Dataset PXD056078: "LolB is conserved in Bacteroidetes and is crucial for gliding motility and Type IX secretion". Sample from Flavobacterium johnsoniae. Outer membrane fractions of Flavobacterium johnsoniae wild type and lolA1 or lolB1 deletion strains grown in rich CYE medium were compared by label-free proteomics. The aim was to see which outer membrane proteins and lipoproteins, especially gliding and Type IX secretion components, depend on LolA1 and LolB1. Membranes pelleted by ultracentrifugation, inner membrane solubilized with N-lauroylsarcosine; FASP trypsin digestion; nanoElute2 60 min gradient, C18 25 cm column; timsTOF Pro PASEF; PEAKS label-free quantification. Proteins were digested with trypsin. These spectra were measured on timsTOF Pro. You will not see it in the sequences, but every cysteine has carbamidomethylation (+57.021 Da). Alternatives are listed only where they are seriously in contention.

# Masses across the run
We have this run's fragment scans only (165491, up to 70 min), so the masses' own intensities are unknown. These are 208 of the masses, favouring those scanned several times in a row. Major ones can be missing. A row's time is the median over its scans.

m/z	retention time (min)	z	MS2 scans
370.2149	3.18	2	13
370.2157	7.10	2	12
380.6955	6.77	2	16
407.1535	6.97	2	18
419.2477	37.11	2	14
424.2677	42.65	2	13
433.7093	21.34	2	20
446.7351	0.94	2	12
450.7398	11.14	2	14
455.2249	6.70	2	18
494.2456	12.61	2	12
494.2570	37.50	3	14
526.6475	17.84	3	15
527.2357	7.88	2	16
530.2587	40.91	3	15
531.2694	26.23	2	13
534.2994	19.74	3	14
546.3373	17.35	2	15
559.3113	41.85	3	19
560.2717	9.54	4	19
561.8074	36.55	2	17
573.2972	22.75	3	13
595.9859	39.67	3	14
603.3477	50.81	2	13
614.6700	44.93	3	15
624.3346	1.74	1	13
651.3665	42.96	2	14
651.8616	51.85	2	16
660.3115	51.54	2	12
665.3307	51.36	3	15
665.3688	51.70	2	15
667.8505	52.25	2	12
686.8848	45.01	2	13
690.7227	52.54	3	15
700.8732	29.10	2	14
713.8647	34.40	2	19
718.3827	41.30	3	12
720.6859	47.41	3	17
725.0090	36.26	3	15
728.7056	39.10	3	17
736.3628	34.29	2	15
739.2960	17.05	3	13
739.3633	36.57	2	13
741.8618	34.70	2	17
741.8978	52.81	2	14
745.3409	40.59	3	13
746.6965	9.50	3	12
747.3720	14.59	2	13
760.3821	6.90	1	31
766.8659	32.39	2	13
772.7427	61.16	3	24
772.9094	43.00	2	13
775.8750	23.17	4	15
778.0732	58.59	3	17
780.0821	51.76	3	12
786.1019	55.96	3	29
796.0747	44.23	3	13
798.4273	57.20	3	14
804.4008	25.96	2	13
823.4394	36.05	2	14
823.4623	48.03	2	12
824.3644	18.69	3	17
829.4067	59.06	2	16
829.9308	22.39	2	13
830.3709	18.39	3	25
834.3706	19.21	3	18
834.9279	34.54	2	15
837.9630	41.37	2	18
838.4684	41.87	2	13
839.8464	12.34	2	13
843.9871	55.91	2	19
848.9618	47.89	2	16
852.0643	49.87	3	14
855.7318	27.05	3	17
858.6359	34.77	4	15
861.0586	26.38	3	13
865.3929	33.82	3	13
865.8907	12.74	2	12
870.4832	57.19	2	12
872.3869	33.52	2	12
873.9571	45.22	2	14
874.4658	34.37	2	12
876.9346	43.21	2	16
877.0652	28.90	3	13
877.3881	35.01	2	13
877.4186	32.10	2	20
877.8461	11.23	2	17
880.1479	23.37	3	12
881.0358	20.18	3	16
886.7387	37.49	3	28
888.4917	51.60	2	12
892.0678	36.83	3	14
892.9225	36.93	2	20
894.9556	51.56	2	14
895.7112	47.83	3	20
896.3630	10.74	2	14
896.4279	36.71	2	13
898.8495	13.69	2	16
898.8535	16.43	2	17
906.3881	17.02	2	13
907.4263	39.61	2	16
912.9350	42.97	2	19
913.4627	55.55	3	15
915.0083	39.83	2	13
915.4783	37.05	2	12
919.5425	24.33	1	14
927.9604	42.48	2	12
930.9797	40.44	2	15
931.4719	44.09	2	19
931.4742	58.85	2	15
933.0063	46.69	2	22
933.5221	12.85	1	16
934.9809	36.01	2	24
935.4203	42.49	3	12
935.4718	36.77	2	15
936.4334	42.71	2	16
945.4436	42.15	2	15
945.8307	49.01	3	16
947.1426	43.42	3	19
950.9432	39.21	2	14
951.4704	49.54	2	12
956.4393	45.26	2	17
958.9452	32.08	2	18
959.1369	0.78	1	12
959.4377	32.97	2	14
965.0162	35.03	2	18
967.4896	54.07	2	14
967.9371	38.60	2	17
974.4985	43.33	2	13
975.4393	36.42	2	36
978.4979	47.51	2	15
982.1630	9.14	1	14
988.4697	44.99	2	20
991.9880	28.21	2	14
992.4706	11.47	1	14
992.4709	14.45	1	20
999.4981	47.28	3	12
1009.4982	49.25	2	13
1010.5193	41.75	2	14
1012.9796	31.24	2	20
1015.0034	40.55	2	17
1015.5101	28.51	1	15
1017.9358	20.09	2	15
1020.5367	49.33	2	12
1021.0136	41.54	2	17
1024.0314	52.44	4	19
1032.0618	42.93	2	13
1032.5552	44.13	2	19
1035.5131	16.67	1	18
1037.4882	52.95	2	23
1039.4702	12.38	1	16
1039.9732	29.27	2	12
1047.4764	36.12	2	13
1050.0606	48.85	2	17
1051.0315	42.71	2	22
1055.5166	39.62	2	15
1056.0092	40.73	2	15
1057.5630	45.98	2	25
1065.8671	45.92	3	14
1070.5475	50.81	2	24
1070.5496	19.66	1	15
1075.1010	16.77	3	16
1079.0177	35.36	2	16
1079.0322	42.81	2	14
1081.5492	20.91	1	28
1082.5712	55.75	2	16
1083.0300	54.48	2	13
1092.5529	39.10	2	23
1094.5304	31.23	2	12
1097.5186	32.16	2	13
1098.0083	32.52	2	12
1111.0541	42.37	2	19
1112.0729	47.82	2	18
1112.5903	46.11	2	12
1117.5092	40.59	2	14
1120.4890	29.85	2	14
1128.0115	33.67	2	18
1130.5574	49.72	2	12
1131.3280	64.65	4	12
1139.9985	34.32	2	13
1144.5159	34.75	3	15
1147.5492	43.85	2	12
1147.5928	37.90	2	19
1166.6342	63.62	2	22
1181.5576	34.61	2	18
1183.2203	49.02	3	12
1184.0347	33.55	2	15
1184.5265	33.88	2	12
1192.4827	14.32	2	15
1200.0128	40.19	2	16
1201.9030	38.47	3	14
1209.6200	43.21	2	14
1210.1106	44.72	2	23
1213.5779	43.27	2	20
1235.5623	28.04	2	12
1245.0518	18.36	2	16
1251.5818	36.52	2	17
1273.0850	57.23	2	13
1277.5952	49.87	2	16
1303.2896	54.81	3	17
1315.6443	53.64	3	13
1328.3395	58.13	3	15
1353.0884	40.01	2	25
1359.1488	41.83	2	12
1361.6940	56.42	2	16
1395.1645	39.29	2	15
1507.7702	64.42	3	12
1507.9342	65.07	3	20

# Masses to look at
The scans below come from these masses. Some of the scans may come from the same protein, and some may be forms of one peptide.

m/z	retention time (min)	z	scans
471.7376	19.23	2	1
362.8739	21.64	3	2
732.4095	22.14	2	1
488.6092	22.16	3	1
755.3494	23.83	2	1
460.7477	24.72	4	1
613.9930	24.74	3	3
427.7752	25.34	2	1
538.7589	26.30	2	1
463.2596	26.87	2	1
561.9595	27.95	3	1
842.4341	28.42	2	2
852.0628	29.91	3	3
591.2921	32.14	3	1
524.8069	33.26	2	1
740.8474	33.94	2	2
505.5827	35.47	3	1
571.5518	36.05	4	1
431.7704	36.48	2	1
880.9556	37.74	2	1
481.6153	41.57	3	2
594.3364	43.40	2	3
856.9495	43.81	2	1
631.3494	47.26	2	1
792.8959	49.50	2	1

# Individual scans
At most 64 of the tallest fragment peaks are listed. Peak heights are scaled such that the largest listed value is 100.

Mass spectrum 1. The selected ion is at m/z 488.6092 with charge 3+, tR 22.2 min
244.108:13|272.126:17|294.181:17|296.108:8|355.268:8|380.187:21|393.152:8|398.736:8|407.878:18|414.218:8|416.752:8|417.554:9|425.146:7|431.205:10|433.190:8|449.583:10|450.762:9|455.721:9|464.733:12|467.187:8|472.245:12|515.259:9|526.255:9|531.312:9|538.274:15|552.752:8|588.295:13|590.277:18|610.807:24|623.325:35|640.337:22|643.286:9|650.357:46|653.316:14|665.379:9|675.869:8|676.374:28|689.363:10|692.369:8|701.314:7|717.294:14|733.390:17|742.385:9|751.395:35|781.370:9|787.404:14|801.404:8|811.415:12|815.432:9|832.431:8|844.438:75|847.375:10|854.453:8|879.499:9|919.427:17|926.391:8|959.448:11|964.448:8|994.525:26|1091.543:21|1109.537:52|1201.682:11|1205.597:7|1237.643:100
Peak labels:
m/z 294.181: y2
m/z 650.357: y5
m/z 751.395: y6
m/z 879.499: y7
m/z 994.525: y8
m/z 1109.537: y9
m/z 1237.643: y10
m/z 675.869: y11^2
m/z 355.268: b3
m/z 733.390: y6-H2O
m/z 1091.543: y9-H2O
m/z 610.807: y10-NH3^2
m/z 398.736: b7-H2O^2
Suggested sequence: ILKDDKTLNEFK (confidence 99%)

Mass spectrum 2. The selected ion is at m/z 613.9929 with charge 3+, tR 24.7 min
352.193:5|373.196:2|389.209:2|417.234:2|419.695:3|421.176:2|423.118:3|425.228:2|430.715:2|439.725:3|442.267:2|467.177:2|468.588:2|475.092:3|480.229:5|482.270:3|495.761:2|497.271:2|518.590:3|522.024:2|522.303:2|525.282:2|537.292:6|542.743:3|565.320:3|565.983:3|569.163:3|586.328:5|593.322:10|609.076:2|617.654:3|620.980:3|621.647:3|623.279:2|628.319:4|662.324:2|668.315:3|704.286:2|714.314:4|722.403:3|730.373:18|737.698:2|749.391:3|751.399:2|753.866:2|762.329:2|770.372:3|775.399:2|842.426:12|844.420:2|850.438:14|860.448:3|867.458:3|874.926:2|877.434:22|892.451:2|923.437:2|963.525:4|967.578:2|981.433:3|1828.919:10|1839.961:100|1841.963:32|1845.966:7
Peak labels:
m/z 586.328: y5
m/z 749.391: y6
m/z 850.438: y7
m/z 963.525: y8
m/z 482.270: y8^2
m/z 842.426: y14^2
m/z 480.229: b4
m/z 593.322: b5
m/z 730.373: b6
m/z 877.434: b7
m/z 495.761: b8^2
m/z 430.715: b7-NH3^2
m/z 537.292: b9-H2O^2
m/z 662.324: b11-H2O^2
m/z 565.320: a5
m/z 1839.961: p
Suggested sequence: RGHEIHFITYSQPVR (confidence 99%)

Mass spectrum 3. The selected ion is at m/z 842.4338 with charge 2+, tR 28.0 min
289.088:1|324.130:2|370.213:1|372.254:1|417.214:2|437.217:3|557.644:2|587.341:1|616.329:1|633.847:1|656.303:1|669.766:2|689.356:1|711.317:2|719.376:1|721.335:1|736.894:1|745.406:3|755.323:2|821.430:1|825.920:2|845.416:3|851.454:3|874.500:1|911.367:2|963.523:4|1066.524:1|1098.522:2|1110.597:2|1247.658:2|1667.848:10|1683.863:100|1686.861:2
Compared with scan 2, the neutral mass is about 156.10 Da lighter. The peaks in common include that scan's y8. Moved by the same mass: scan 2's b4 to 324.130 (b3 here), b5 to 437.217 (b4 here), b7 to 721.335 (b6 here).
Peak labels:
m/z 963.523: y8
m/z 1110.597: y9
m/z 1247.658: y10
m/z 745.406: y12^2
m/z 324.130: b3
m/z 437.217: b4
m/z 721.335: b6
m/z 1098.522: b9
m/z 417.214: y7-NH3^2
m/z 736.894: y12-NH3^2
m/z 1683.863: p
Suggested sequence: GHEIHFITYSQPVR (confidence 90%)

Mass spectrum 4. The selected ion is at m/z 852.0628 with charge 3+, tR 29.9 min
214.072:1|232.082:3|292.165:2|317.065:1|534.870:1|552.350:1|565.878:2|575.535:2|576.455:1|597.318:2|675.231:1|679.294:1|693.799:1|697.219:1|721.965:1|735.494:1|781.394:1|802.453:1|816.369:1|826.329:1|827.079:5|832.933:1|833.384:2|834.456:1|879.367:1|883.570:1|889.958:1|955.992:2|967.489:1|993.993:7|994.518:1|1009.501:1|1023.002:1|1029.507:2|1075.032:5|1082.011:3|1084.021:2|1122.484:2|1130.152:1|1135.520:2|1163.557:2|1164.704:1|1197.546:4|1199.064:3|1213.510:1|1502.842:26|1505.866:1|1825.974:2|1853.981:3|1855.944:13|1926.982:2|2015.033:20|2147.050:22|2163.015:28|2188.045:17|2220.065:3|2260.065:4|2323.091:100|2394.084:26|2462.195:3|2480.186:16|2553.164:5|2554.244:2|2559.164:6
Peak labels:
m/z 1163.557: y18^2
Suggested sequence: NNQMKYEQFYTSIENDRAFR (confidence 35%)

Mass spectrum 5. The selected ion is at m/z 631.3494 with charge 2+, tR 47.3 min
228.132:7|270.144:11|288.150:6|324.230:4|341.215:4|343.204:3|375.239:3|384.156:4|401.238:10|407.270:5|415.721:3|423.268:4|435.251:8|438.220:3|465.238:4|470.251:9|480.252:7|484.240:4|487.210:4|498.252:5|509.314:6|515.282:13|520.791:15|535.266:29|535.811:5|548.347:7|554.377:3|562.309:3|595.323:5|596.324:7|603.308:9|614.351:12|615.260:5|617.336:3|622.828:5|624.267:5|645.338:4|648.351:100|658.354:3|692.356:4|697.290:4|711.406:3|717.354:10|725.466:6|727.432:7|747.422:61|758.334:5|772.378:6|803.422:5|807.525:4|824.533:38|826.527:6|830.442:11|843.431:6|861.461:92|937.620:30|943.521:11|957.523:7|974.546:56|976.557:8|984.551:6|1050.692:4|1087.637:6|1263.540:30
Peak labels:
m/z 375.239: y3
m/z 535.266: y4
m/z 648.351: y5
m/z 747.422: y6
m/z 861.461: y7
m/z 974.546: y8
m/z 1087.637: y9
m/z 288.150: b3
m/z 401.238: b4
m/z 515.282: b5
m/z 614.351: b6
m/z 727.432: b7
m/z 957.523: y8-NH3
m/z 535.811: y9-NH3^2
m/z 270.144: b3-H2O
m/z 498.252: b5-NH3
m/z 622.828: p-NH3^2
m/z 228.132: int. LN
Suggested sequence: SSILNVLCISR (confidence 99%)

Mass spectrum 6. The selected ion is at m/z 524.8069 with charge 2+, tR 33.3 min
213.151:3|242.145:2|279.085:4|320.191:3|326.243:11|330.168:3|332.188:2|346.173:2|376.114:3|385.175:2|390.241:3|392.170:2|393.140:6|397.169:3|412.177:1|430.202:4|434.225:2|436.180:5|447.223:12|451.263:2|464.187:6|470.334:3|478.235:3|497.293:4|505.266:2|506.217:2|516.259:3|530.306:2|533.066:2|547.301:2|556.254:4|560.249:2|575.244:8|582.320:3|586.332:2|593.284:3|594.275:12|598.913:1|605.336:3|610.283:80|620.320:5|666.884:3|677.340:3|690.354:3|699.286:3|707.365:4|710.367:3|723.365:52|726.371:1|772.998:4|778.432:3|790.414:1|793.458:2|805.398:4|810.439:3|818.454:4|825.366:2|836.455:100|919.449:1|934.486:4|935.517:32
Peak labels:
m/z 332.188: y3
m/z 447.223: y4
m/z 610.283: y5
m/z 723.365: y6
m/z 836.455: y7
m/z 935.517: y8
m/z 326.243: b3
m/z 390.241: int. LLY
m/z 393.140: int. YDN
m/z 505.266: int. LLYD
Suggested sequence: IVLLYDNAK (confidence 99%)

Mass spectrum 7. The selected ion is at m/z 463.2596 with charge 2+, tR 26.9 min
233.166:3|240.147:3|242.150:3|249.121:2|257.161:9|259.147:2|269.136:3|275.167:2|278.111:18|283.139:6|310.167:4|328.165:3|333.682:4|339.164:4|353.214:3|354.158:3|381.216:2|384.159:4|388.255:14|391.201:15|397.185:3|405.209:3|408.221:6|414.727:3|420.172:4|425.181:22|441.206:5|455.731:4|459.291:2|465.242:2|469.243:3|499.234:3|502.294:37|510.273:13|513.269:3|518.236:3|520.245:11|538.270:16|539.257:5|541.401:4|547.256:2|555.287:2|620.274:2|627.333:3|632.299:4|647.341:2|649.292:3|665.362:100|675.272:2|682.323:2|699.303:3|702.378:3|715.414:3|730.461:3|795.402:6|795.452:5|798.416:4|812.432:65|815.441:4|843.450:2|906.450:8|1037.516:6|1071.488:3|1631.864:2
Peak labels:
m/z 275.167: y2
m/z 388.255: y3
m/z 502.294: y4
m/z 665.362: y5
m/z 812.432: y6
m/z 538.270: b4
m/z 257.161: y2-H2O
m/z 795.402: y6-NH3
m/z 233.166: a2
m/z 510.273: a4
m/z 242.150: int. IQ
m/z 278.111: int. YN
m/z 425.181: int. FYN
Suggested sequence: IFYNIQK (confidence 99%)

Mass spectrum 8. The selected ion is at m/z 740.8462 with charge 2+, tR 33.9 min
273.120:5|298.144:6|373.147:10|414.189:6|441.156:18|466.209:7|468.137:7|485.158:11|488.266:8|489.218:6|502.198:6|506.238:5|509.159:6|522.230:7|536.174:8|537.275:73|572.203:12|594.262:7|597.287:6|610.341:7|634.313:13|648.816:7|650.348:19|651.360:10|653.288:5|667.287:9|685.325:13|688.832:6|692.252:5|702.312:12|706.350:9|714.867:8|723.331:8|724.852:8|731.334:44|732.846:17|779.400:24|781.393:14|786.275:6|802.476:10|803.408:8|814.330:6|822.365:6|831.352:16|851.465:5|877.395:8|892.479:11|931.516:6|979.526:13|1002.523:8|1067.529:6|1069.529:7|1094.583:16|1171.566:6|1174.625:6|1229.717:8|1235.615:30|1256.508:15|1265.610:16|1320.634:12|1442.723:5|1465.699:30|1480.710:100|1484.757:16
Peak labels:
m/z 537.275: y4
m/z 650.348: y5
m/z 779.400: y6
m/z 892.479: y7
m/z 979.526: y8
m/z 1265.610: y11
m/z 273.120: b3
m/z 502.198: b5
m/z 702.312: b7
m/z 831.352: b8
m/z 688.832: y12-NH3^2
m/z 485.158: b5-NH3
m/z 572.203: b6-NH3
m/z 814.330: b8-NH3
m/z 1480.710: p
Suggested sequence: SQGDNSLEIFNEK (confidence 99%)

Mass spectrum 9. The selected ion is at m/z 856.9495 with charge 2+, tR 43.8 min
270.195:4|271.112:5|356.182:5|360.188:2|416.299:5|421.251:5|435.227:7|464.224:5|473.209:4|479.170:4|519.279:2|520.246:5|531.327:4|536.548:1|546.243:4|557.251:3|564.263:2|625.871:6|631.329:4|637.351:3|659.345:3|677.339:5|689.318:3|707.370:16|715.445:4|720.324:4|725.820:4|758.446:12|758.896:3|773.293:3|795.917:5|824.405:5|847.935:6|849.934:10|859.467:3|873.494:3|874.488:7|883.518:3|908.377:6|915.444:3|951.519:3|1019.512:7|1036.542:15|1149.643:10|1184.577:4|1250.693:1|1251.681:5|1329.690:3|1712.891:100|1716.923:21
Peak labels:
m/z 416.299: y3
m/z 531.327: y4
m/z 758.446: y6
m/z 873.494: y7
m/z 1036.542: y8
m/z 1149.643: y9
m/z 1250.693: y10
m/z 707.370: y11^2
m/z 564.263: b5
m/z 677.339: b6
m/z 1019.512: y8-NH3
m/z 659.345: b6-H2O
m/z 847.935: p-H2O^2
m/z 1712.891: p
Suggested sequence: DALYTLYDNLDLRK (confidence 99%)

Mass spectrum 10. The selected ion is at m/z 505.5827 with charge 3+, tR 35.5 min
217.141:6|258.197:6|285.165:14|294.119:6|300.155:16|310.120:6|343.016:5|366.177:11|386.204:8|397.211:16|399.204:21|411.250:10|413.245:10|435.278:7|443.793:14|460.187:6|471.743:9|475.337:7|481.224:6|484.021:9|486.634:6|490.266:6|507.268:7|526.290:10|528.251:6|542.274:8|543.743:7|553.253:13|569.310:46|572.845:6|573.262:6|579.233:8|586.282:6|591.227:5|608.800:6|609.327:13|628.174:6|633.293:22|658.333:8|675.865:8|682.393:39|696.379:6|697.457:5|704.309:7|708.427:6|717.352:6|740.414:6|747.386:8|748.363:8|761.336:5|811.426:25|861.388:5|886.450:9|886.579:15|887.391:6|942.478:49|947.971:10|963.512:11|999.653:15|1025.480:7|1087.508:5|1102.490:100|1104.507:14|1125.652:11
Peak labels:
m/z 399.204: y3
m/z 569.310: y5
m/z 682.393: y6
m/z 811.426: y7
m/z 942.478: y8
m/z 471.743: y8^2
m/z 1102.490: y9
m/z 300.155: b3
m/z 413.245: b4
m/z 573.262: b5
m/z 704.309: b6
m/z 397.211: y7-H2O^2
m/z 366.177: int. IHD
Suggested sequence: AEVLCMELGIHDK (confidence 99%)

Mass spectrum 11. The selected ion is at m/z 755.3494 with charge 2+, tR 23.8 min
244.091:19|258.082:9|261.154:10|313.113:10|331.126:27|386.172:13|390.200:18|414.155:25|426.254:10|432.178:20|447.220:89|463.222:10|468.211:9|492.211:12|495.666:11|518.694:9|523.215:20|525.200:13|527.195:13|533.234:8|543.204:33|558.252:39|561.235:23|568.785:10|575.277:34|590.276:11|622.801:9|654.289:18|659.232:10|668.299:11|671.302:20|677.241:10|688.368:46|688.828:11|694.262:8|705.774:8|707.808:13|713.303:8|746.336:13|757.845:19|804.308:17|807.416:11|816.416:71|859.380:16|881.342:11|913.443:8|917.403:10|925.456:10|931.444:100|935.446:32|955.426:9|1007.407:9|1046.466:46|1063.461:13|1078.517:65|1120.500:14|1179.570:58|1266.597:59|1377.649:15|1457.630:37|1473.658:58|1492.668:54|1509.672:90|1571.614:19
Peak labels:
m/z 261.154: y2
m/z 390.200: y3
m/z 447.220: y4
m/z 575.277: y5
m/z 688.368: y6
m/z 816.416: y7
m/z 931.444: y8
m/z 1078.517: y9
m/z 1179.570: y10
m/z 590.276: y10^2
m/z 1266.597: y11
m/z 244.091: b2
m/z 331.126: b3
m/z 432.178: b4
m/z 694.262: b6
m/z 1063.461: b9
m/z 1120.500: b10
m/z 558.252: y5-NH3
m/z 913.443: y8-H2O
m/z 1377.649: y12-NH3
m/z 688.828: y12-H2O^2
m/z 313.113: b3-H2O
m/z 414.155: b4-H2O
m/z 561.235: b5-H2O
m/z 677.241: b6-NH3
m/z 804.308: b7-H2O
m/z 917.403: b8-H2O
m/z 746.336: p-H2O^2
m/z 492.211: int. TFDQ
Suggested sequence: DQSTFDQLQGENK (confidence 99%)

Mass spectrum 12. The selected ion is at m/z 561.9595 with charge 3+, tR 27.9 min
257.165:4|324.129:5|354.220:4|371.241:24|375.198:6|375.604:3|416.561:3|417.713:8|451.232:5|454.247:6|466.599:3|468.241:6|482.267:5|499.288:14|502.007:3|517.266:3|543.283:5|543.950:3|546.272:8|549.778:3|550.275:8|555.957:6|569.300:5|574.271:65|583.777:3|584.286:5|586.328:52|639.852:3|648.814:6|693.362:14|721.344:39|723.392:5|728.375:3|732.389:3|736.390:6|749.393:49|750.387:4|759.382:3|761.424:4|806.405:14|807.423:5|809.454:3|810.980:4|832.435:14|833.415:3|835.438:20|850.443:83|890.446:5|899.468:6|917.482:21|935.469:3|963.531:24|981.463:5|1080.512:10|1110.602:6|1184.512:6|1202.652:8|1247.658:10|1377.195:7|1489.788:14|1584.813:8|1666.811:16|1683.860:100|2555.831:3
Same neutral mass as scan 3, at another charge and at about the same time. Shared peaks include that scan's b3, b6, y8, y9 and y10.
Peak labels:
m/z 371.241: y3
m/z 586.328: y5
m/z 749.393: y6
m/z 375.198: y6^2
m/z 850.443: y7
m/z 963.531: y8
m/z 482.267: y8^2
m/z 1110.602: y9
m/z 1247.658: y10
m/z 1489.788: y12
m/z 324.129: b3
m/z 574.271: b5
m/z 721.344: b6
m/z 417.713: b7^2
m/z 935.469: b8
m/z 468.241: b8^2
m/z 549.778: b9^2
m/z 257.165: y2-NH3
m/z 354.220: y3-NH3
m/z 569.300: y5-NH3
m/z 832.435: y7-H2O
m/z 833.415: y7-NH3
m/z 736.390: y12-H2O^2
m/z 1080.512: b9-H2O
m/z 584.286: b10-H2O^2
m/z 648.814: b11-NH3^2
m/z 555.957: p-H2O^3
m/z 1683.860: p
Suggested sequence: GHEIHFITYSQPVR (confidence 99%)

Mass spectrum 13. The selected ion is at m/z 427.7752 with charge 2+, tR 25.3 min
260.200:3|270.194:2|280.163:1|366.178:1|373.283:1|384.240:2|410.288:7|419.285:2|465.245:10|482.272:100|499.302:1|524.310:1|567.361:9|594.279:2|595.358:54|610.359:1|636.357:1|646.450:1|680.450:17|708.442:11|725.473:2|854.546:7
Peak labels:
m/z 260.200: y2
m/z 373.283: y3
m/z 270.194: b2
m/z 482.272: b4
m/z 595.358: b5
m/z 708.442: b6
m/z 465.245: b4-NH3
m/z 567.361: a5
m/z 680.450: a6
m/z 854.546: p
Suggested sequence: RIPDIIK (confidence 98%)

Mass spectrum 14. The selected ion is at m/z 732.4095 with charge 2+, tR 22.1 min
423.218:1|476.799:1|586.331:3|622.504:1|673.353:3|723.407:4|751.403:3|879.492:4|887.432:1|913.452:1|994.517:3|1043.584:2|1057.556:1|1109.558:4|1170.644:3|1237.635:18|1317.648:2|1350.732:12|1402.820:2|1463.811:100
Same neutral mass as scan 1, in a different charge state and at about the same time. The peaks in common include scan 1's y6, y7, y8, y9 and y10.
Peak labels:
m/z 423.218: y3
m/z 751.403: y6
m/z 879.492: y7
m/z 994.517: y8
m/z 1109.558: y9
m/z 1237.635: y10
m/z 1350.732: y11
m/z 1170.644: b10
m/z 723.407: p-H2O^2
m/z 1463.811: p
Suggested sequence: ILKDDKTLNEFK (confidence 99%)

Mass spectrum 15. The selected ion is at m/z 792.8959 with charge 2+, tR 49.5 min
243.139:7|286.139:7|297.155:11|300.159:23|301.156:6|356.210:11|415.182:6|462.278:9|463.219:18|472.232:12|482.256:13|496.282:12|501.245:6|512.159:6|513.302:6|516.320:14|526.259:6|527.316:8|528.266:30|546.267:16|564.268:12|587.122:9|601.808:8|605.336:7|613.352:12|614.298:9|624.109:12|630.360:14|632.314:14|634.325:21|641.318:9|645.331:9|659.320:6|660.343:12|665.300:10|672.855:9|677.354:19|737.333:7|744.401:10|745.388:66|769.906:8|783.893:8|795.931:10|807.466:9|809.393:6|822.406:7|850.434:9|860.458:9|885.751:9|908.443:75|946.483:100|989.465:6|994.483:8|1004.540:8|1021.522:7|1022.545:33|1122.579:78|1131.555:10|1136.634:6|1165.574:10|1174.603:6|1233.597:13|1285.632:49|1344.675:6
Relative to scan 9, this peptide measures about 128.11 Da lighter. Shared peaks include scan 9's b5 and b6. Moved by the same mass: scan 9's y7 to 745.388 (y6 here), y8 to 908.443 (y7 here), y9 to 1021.522 (y8 here), y10 to 1122.579 (y9 here).
Peak labels:
m/z 516.320: y4
m/z 630.360: y5
m/z 745.388: y6
m/z 908.443: y7
m/z 1021.522: y8
m/z 1122.579: y9
m/z 1285.632: y10
m/z 300.159: b3
m/z 463.219: b4
m/z 564.268: b5
m/z 677.354: b6
m/z 634.325: y10-H2O^2
m/z 822.406: b7-H2O
m/z 783.893: p-H2O^2
Suggested sequence: DALYTLYDNLDLR (confidence 99%)

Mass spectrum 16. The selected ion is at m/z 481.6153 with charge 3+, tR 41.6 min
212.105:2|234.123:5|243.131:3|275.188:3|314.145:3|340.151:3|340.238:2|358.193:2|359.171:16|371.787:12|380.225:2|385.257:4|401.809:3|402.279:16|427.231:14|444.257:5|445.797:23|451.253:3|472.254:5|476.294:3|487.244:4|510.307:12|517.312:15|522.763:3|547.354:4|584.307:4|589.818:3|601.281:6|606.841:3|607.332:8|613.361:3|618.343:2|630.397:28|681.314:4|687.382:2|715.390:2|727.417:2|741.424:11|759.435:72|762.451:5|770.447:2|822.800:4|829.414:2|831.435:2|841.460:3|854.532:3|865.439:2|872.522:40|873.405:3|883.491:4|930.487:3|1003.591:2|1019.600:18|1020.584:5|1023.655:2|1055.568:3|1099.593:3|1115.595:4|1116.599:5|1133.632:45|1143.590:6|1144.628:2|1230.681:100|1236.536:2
Peak labels:
m/z 402.279: y3
m/z 517.312: y4
m/z 630.397: y5
m/z 759.435: y6
m/z 380.225: y6^2
m/z 872.522: y7
m/z 1019.600: y8
m/z 510.307: y8^2
m/z 1133.632: y9
m/z 1230.681: y10
m/z 385.257: y3-NH3
m/z 613.361: y5-NH3
m/z 741.424: y6-H2O
m/z 1116.599: y9-NH3
m/z 606.841: y10-H2O^2
m/z 607.332: y10-NH3^2
m/z 212.105: int. PN
m/z 359.171: int. PNF
m/z 472.254: int. IPNF
Suggested sequence: VIPNFIELDKVR (confidence 99%)

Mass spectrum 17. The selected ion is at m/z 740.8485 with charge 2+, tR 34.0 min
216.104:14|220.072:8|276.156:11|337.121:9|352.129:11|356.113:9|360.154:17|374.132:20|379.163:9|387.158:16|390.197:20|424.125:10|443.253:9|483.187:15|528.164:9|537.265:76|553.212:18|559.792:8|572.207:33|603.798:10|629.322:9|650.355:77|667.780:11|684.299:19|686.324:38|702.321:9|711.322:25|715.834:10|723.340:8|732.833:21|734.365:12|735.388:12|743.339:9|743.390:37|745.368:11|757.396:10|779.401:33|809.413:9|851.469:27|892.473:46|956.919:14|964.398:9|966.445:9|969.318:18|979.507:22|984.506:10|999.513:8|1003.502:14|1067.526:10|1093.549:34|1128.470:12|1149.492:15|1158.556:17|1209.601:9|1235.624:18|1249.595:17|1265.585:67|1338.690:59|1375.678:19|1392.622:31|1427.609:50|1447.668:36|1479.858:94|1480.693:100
Same precursor as scan 8 and at about the same time. The peaks in common include that scan's y4, y5, y7, y8 and y11.
Peak labels:
m/z 276.156: y2
m/z 390.197: y3
m/z 537.265: y4
m/z 650.355: y5
m/z 892.473: y7
m/z 979.507: y8
m/z 1093.549: y9
m/z 1265.585: y11
m/z 684.299: b7-H2O
m/z 1480.693: p
m/z 374.132: int. GDNS
Suggested sequence: SQGDNSLEIFNEK (confidence 99%)

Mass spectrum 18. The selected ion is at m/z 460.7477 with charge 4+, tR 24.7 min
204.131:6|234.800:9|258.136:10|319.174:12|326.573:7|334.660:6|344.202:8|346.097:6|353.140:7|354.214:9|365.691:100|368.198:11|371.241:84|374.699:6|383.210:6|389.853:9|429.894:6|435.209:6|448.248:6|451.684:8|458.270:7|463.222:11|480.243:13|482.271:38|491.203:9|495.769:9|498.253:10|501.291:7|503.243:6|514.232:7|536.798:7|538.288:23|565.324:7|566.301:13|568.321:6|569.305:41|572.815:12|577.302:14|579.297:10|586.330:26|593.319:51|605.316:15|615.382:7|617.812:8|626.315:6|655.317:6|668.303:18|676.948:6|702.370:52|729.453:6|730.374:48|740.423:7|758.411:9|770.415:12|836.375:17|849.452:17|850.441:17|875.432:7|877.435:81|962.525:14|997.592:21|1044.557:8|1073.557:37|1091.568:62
Same neutral mass as scan 2, at another charge and at about the same time. Shared peaks include that scan's b5, b6, b7, b8^2, y5, y7 and y8^2.
Peak labels:
m/z 371.241: y3
m/z 586.330: y5
m/z 850.441: y7
m/z 482.271: y8^2
m/z 593.319: b5
m/z 730.374: b6
m/z 365.691: b6^2
m/z 877.435: b7
m/z 495.769: b8^2
m/z 1091.568: b9
m/z 354.214: y3-NH3
m/z 568.321: y5-H2O
m/z 569.305: y5-NH3
m/z 1073.557: b9-H2O
m/z 565.324: a5
m/z 849.452: a7
Suggested sequence: RGHEIHFITYSQPVR (confidence 98%)

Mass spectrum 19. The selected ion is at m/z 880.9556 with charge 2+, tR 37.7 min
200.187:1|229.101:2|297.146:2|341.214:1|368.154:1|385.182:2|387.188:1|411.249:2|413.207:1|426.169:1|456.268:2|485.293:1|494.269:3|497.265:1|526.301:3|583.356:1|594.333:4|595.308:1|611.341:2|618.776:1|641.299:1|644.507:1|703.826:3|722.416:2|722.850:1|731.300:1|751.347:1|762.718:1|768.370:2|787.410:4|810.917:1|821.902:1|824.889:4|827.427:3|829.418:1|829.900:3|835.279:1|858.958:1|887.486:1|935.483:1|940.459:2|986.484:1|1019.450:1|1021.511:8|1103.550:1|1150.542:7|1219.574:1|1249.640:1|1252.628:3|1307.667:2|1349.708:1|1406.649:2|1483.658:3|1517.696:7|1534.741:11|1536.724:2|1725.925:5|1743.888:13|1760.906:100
Peak labels:
m/z 413.207: y3
m/z 526.301: y4
m/z 787.410: y6
m/z 1021.511: y8
m/z 1150.542: y9
m/z 1249.640: y10
m/z 1534.741: y13
m/z 341.214: b3
m/z 611.341: b6
m/z 827.427: b8
m/z 1517.696: y13-NH3
m/z 494.269: b5-H2O
m/z 594.333: b6-NH3
m/z 583.356: a6
m/z 1760.906: p
m/z 385.182: int. NNGV
Suggested sequence: IINNGVESFNFIEHK (confidence 99%)

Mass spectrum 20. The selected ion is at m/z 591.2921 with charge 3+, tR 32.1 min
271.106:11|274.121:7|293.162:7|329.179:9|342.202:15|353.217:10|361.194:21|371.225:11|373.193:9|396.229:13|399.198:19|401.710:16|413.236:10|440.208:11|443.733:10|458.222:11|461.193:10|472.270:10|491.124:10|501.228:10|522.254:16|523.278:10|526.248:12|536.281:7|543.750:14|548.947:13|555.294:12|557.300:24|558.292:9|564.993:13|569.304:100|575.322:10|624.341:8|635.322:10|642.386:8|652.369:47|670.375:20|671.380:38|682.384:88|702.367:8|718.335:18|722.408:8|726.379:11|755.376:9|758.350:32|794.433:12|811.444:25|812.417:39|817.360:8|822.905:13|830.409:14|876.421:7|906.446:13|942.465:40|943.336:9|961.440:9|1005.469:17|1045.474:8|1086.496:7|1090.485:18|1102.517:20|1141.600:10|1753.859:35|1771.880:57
Compared with scan 10, the neutral mass is about 257.13 Da heavier. Recurring here: scan 10's y3, y5, y6, y7 and y8. Shifted by that mass: that scan's b4 to 670.375 (b6 here), b5 to 830.409 (b7 here), b6 to 961.440 (b8 here).
Peak labels:
m/z 399.198: y3
m/z 569.304: y5
m/z 682.384: y6
m/z 811.444: y7
m/z 942.465: y8
m/z 1102.517: y9
m/z 329.179: b3
m/z 458.222: b4
m/z 557.300: b5
m/z 670.375: b6
m/z 830.409: b7
m/z 961.440: b8
m/z 1090.485: b9
m/z 440.208: b4-H2O
m/z 652.369: b6-H2O
m/z 274.121: int. LC
m/z 342.202: int. EVL
m/z 413.236: int. AEVL
Suggested sequence: EKAEVLCMELGIHDK (confidence 99%)

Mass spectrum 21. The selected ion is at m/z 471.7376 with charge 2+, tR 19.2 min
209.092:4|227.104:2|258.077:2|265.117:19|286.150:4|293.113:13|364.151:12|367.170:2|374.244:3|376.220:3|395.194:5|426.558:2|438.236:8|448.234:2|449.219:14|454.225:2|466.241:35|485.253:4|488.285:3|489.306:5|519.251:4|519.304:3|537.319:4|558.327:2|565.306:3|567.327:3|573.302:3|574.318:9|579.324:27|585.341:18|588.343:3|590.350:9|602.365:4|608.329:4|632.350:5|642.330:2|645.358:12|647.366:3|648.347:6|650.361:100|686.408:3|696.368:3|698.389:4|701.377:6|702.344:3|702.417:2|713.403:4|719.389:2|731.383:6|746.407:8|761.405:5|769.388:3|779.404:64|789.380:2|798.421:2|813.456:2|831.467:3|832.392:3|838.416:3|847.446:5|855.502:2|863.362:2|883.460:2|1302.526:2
Peak labels:
m/z 466.241: y3
m/z 579.324: y4
m/z 650.361: y5
m/z 779.404: y6
m/z 293.113: b2
m/z 364.151: b3
m/z 286.150: y2-NH3
m/z 449.219: y3-NH3
m/z 265.117: a2
Suggested sequence: YEALYQR (confidence 99%)

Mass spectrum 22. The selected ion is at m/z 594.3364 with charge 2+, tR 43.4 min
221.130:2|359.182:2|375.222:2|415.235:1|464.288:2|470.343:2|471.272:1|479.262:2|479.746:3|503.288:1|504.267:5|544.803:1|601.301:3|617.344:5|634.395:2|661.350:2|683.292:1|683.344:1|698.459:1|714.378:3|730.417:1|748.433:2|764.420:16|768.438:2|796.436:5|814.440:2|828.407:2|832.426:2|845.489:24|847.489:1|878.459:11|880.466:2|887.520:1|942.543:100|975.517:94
Compared with scan 16, this peptide measures about 255.17 Da lighter. Moved by the same mass: that scan's y5 to 375.222 (y3 here), y6 to 504.267 (y4 here), y7 to 617.344 (y5 here), y8 to 764.420 (y6 here), y9 to 878.459 (y7 here).
Peak labels:
m/z 375.222: y3
m/z 504.267: y4
m/z 617.344: y5
m/z 764.420: y6
m/z 878.459: y7
m/z 975.517: y8
m/z 544.803: y9^2
m/z 479.262: y8-H2O^2
m/z 479.746: y8-NH3^2
m/z 796.436: b7-NH3
m/z 503.288: int. FIEL
m/z 601.301: int. PNFIE
m/z 714.378: int. PNFIEL
Suggested sequence: VIPNFIELDK (confidence 99%)

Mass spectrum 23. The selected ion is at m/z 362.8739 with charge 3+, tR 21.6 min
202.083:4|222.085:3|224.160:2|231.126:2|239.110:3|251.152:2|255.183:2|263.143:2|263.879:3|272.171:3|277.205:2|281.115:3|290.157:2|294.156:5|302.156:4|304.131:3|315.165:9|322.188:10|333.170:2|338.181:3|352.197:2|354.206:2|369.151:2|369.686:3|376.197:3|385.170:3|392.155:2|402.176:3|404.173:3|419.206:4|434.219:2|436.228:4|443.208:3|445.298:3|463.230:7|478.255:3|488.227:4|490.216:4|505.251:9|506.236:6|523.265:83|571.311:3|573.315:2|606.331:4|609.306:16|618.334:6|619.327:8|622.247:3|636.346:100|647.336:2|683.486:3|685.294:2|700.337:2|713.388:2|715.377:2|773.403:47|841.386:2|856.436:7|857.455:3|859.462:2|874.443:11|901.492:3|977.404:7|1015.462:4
Peak labels:
m/z 322.188: y2
m/z 436.228: y3
m/z 523.265: y4
m/z 636.346: y5
m/z 773.403: y6
m/z 874.443: y7
m/z 419.206: y3-NH3
m/z 505.251: y4-H2O
m/z 506.236: y4-NH3
m/z 618.334: y5-H2O
m/z 619.327: y5-NH3
m/z 856.436: y7-H2O
m/z 478.255: y8-H2O^2
m/z 202.083: int. SN
m/z 251.152: int. HI
m/z 315.165: int. ISN
m/z 338.181: int. VTH
m/z 352.197: int. THI
Suggested sequence: IVTHISNFR (confidence 99%)

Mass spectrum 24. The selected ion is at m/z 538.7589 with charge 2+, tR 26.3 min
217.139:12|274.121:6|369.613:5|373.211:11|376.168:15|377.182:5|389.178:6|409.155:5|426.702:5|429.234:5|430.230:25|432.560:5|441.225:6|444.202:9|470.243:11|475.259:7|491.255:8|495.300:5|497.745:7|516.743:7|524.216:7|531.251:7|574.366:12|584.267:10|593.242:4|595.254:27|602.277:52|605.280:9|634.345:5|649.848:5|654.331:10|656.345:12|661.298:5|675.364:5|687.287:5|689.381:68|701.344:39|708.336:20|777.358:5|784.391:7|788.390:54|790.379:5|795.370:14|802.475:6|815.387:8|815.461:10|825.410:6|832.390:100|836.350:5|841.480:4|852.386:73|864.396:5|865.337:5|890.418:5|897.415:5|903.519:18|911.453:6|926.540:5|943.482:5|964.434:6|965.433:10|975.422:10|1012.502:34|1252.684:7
Peak labels:
m/z 373.211: y3
m/z 430.230: y4
m/z 602.277: y6
m/z 701.344: y7
m/z 832.390: y8
m/z 376.168: b3
m/z 584.267: y6-H2O
m/z 217.139: a2
Suggested sequence: LMMVGDGPEK (confidence 99%)

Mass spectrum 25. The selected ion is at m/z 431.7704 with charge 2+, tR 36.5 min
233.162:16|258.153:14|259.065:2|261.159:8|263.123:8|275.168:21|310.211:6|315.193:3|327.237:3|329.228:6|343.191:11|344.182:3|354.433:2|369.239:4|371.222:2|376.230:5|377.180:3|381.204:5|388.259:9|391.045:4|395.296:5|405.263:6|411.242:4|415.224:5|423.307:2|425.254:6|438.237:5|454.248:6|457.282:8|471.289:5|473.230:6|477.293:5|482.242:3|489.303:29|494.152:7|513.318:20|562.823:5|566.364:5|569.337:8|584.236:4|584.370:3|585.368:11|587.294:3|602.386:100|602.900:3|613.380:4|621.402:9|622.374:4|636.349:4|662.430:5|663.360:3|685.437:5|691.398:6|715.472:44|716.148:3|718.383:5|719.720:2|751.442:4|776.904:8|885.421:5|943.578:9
Peak labels:
m/z 275.168: y2
m/z 388.259: y3
m/z 489.303: y4
m/z 602.386: y5
m/z 715.472: y6
m/z 261.159: b2
m/z 471.289: y4-H2O
m/z 584.370: y5-H2O
m/z 585.368: y5-NH3
m/z 457.282: b4-H2O
m/z 233.162: a2
Suggested sequence: FLLTIQK (confidence 99%)

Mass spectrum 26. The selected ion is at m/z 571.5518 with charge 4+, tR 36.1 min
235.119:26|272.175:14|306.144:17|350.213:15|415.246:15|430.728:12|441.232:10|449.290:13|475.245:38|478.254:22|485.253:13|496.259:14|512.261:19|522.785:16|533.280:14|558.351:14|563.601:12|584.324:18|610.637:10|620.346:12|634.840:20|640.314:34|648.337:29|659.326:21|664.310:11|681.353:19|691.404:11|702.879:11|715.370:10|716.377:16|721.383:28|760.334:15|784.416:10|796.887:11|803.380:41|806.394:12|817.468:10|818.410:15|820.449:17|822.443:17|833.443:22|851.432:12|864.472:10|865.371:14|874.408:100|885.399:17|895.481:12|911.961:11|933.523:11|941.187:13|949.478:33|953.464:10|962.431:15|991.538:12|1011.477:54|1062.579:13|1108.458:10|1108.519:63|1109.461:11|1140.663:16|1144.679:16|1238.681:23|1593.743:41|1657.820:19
Peak labels:
m/z 512.261: y4
m/z 640.314: y6
m/z 803.380: y7
m/z 874.408: y8
m/z 1011.477: y9
m/z 1108.519: y10
m/z 796.887: y14^2
m/z 691.404: b6
m/z 991.538: b8
m/z 1062.579: b9
m/z 822.443: b14^2
m/z 522.785: b9-H2O^2
m/z 306.144: int. AYA
m/z 449.290: int. VLHV
m/z 485.253: int. HYAI
Suggested sequence: IEVLHVHYAIPHAYAGYMAK (confidence 90%)

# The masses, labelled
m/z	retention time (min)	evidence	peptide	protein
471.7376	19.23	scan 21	YEALYQR	Candidate alpha-glycosyltransferase Glycosyltransferase family 4 (A5FB42)
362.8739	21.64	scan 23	IVTHISNFR	Candidate alpha-glycosyltransferase Glycosyltransferase family 4 (A5FB42)
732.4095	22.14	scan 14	ILKDDKTLNEFK	Candidate alpha-glycosyltransferase Glycosyltransferase family 4 (A5FB42)
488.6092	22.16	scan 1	ILKDDKTLNEFK	Candidate alpha-glycosyltransferase Glycosyltransferase family 4 (A5FB42)
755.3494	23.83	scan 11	DQSTFDQLQGENK	Candidate alpha-glycosyltransferase Glycosyltransferase family 4 (A5FN36)
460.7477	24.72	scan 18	RGHEIHFITYSQPVR	Candidate alpha-glycosyltransferase Glycosyltransferase family 4 (A5FB42)
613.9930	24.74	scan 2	RGHEIHFITYSQPVR	Candidate alpha-glycosyltransferase Glycosyltransferase family 4 (A5FB42)
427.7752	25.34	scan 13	RIPDIIK	Candidate alpha-glycosyltransferase Glycosyltransferase family 4 (A5FB42)
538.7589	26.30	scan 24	LMMVGDGPEK	Candidate alpha-glycosyltransferase Glycosyltransferase family 4 (A5FB42)
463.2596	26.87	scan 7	IFYNIQK	Candidate alpha-glycosyltransferase Glycosyltransferase family 4 (A5FB42)
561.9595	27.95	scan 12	GHEIHFITYSQPVR	Candidate alpha-glycosyltransferase Glycosyltransferase family 4 (A5FB42)
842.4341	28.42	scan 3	GHEIHFITYSQPVR	Candidate alpha-glycosyltransferase Glycosyltransferase family 4 (A5FB42)
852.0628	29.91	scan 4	NNQMKYEQFYTSIENDRAFR (only a guess)	-
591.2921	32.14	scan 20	EKAEVLCMELGIHDK	Candidate alpha-glycosyltransferase Glycosyltransferase family 4 (A5FB42)
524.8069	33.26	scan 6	IVLLYDNAK	Candidate alpha-glycosyltransferase Glycosyltransferase family 4 (A5FN36)
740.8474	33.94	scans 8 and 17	SQGDNSLEIFNEK	Candidate alpha-glycosyltransferase Glycosyltransferase family 4 (A5FN36)
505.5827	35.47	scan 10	AEVLCMELGIHDK	Candidate alpha-glycosyltransferase Glycosyltransferase family 4 (A5FB42)
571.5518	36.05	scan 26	IEVLHVHYAIPHAYAGYMAK	Candidate alpha-glycosyltransferase Glycosyltransferase family 4 (A5FB42)
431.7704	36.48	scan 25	FLLTIQK	Candidate alpha-glycosyltransferase Glycosyltransferase family 4 (A5FN36)
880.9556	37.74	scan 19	IINNGVESFNFIEHK	Candidate alpha-glycosyltransferase Glycosyltransferase family 4 (A5FN36)
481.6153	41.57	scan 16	VIPNFIELDKVR	Candidate alpha-glycosyltransferase Glycosyltransferase family 4 (A5FB42)
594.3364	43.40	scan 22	VIPNFIELDK	Candidate alpha-glycosyltransferase Glycosyltransferase family 4 (A5FB42)
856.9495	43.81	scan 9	DALYTLYDNLDLRK	Candidate alpha-glycosyltransferase Glycosyltransferase family 4 (A5FN36)
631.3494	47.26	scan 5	SSILNVLCISR	Candidate alpha-glycosyltransferase Glycosyltransferase family 4 (A5FN36)
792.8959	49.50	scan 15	DALYTLYDNLDLR	Candidate alpha-glycosyltransferase Glycosyltransferase family 4 (A5FN36)

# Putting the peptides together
- Scans 1, 2, 3, 7, 10, 12, 13, 14, 16, 18, 20, 21, 22, 23, 24 and 26: 13 peptides of Candidate alpha-glycosyltransferase Glycosyltransferase family 4 (Fjoh_4580, A5FB42). These scans cover residues 28-42, 85-104, 171-182, 201-209, 213-226, 232-256, 335-346 and 365-371 of its 378 residues.
- Scans 5, 6, 8, 9, 11, 15, 17, 19 and 25: 8 peptides of Candidate alpha-glycosyltransferase Glycosyltransferase family 4 (Fjoh_0341, A5FN36). These scans cover residues 20-26, 40-52, 131-139, 151-165, 168-178 and 301-327 of its 344 residues.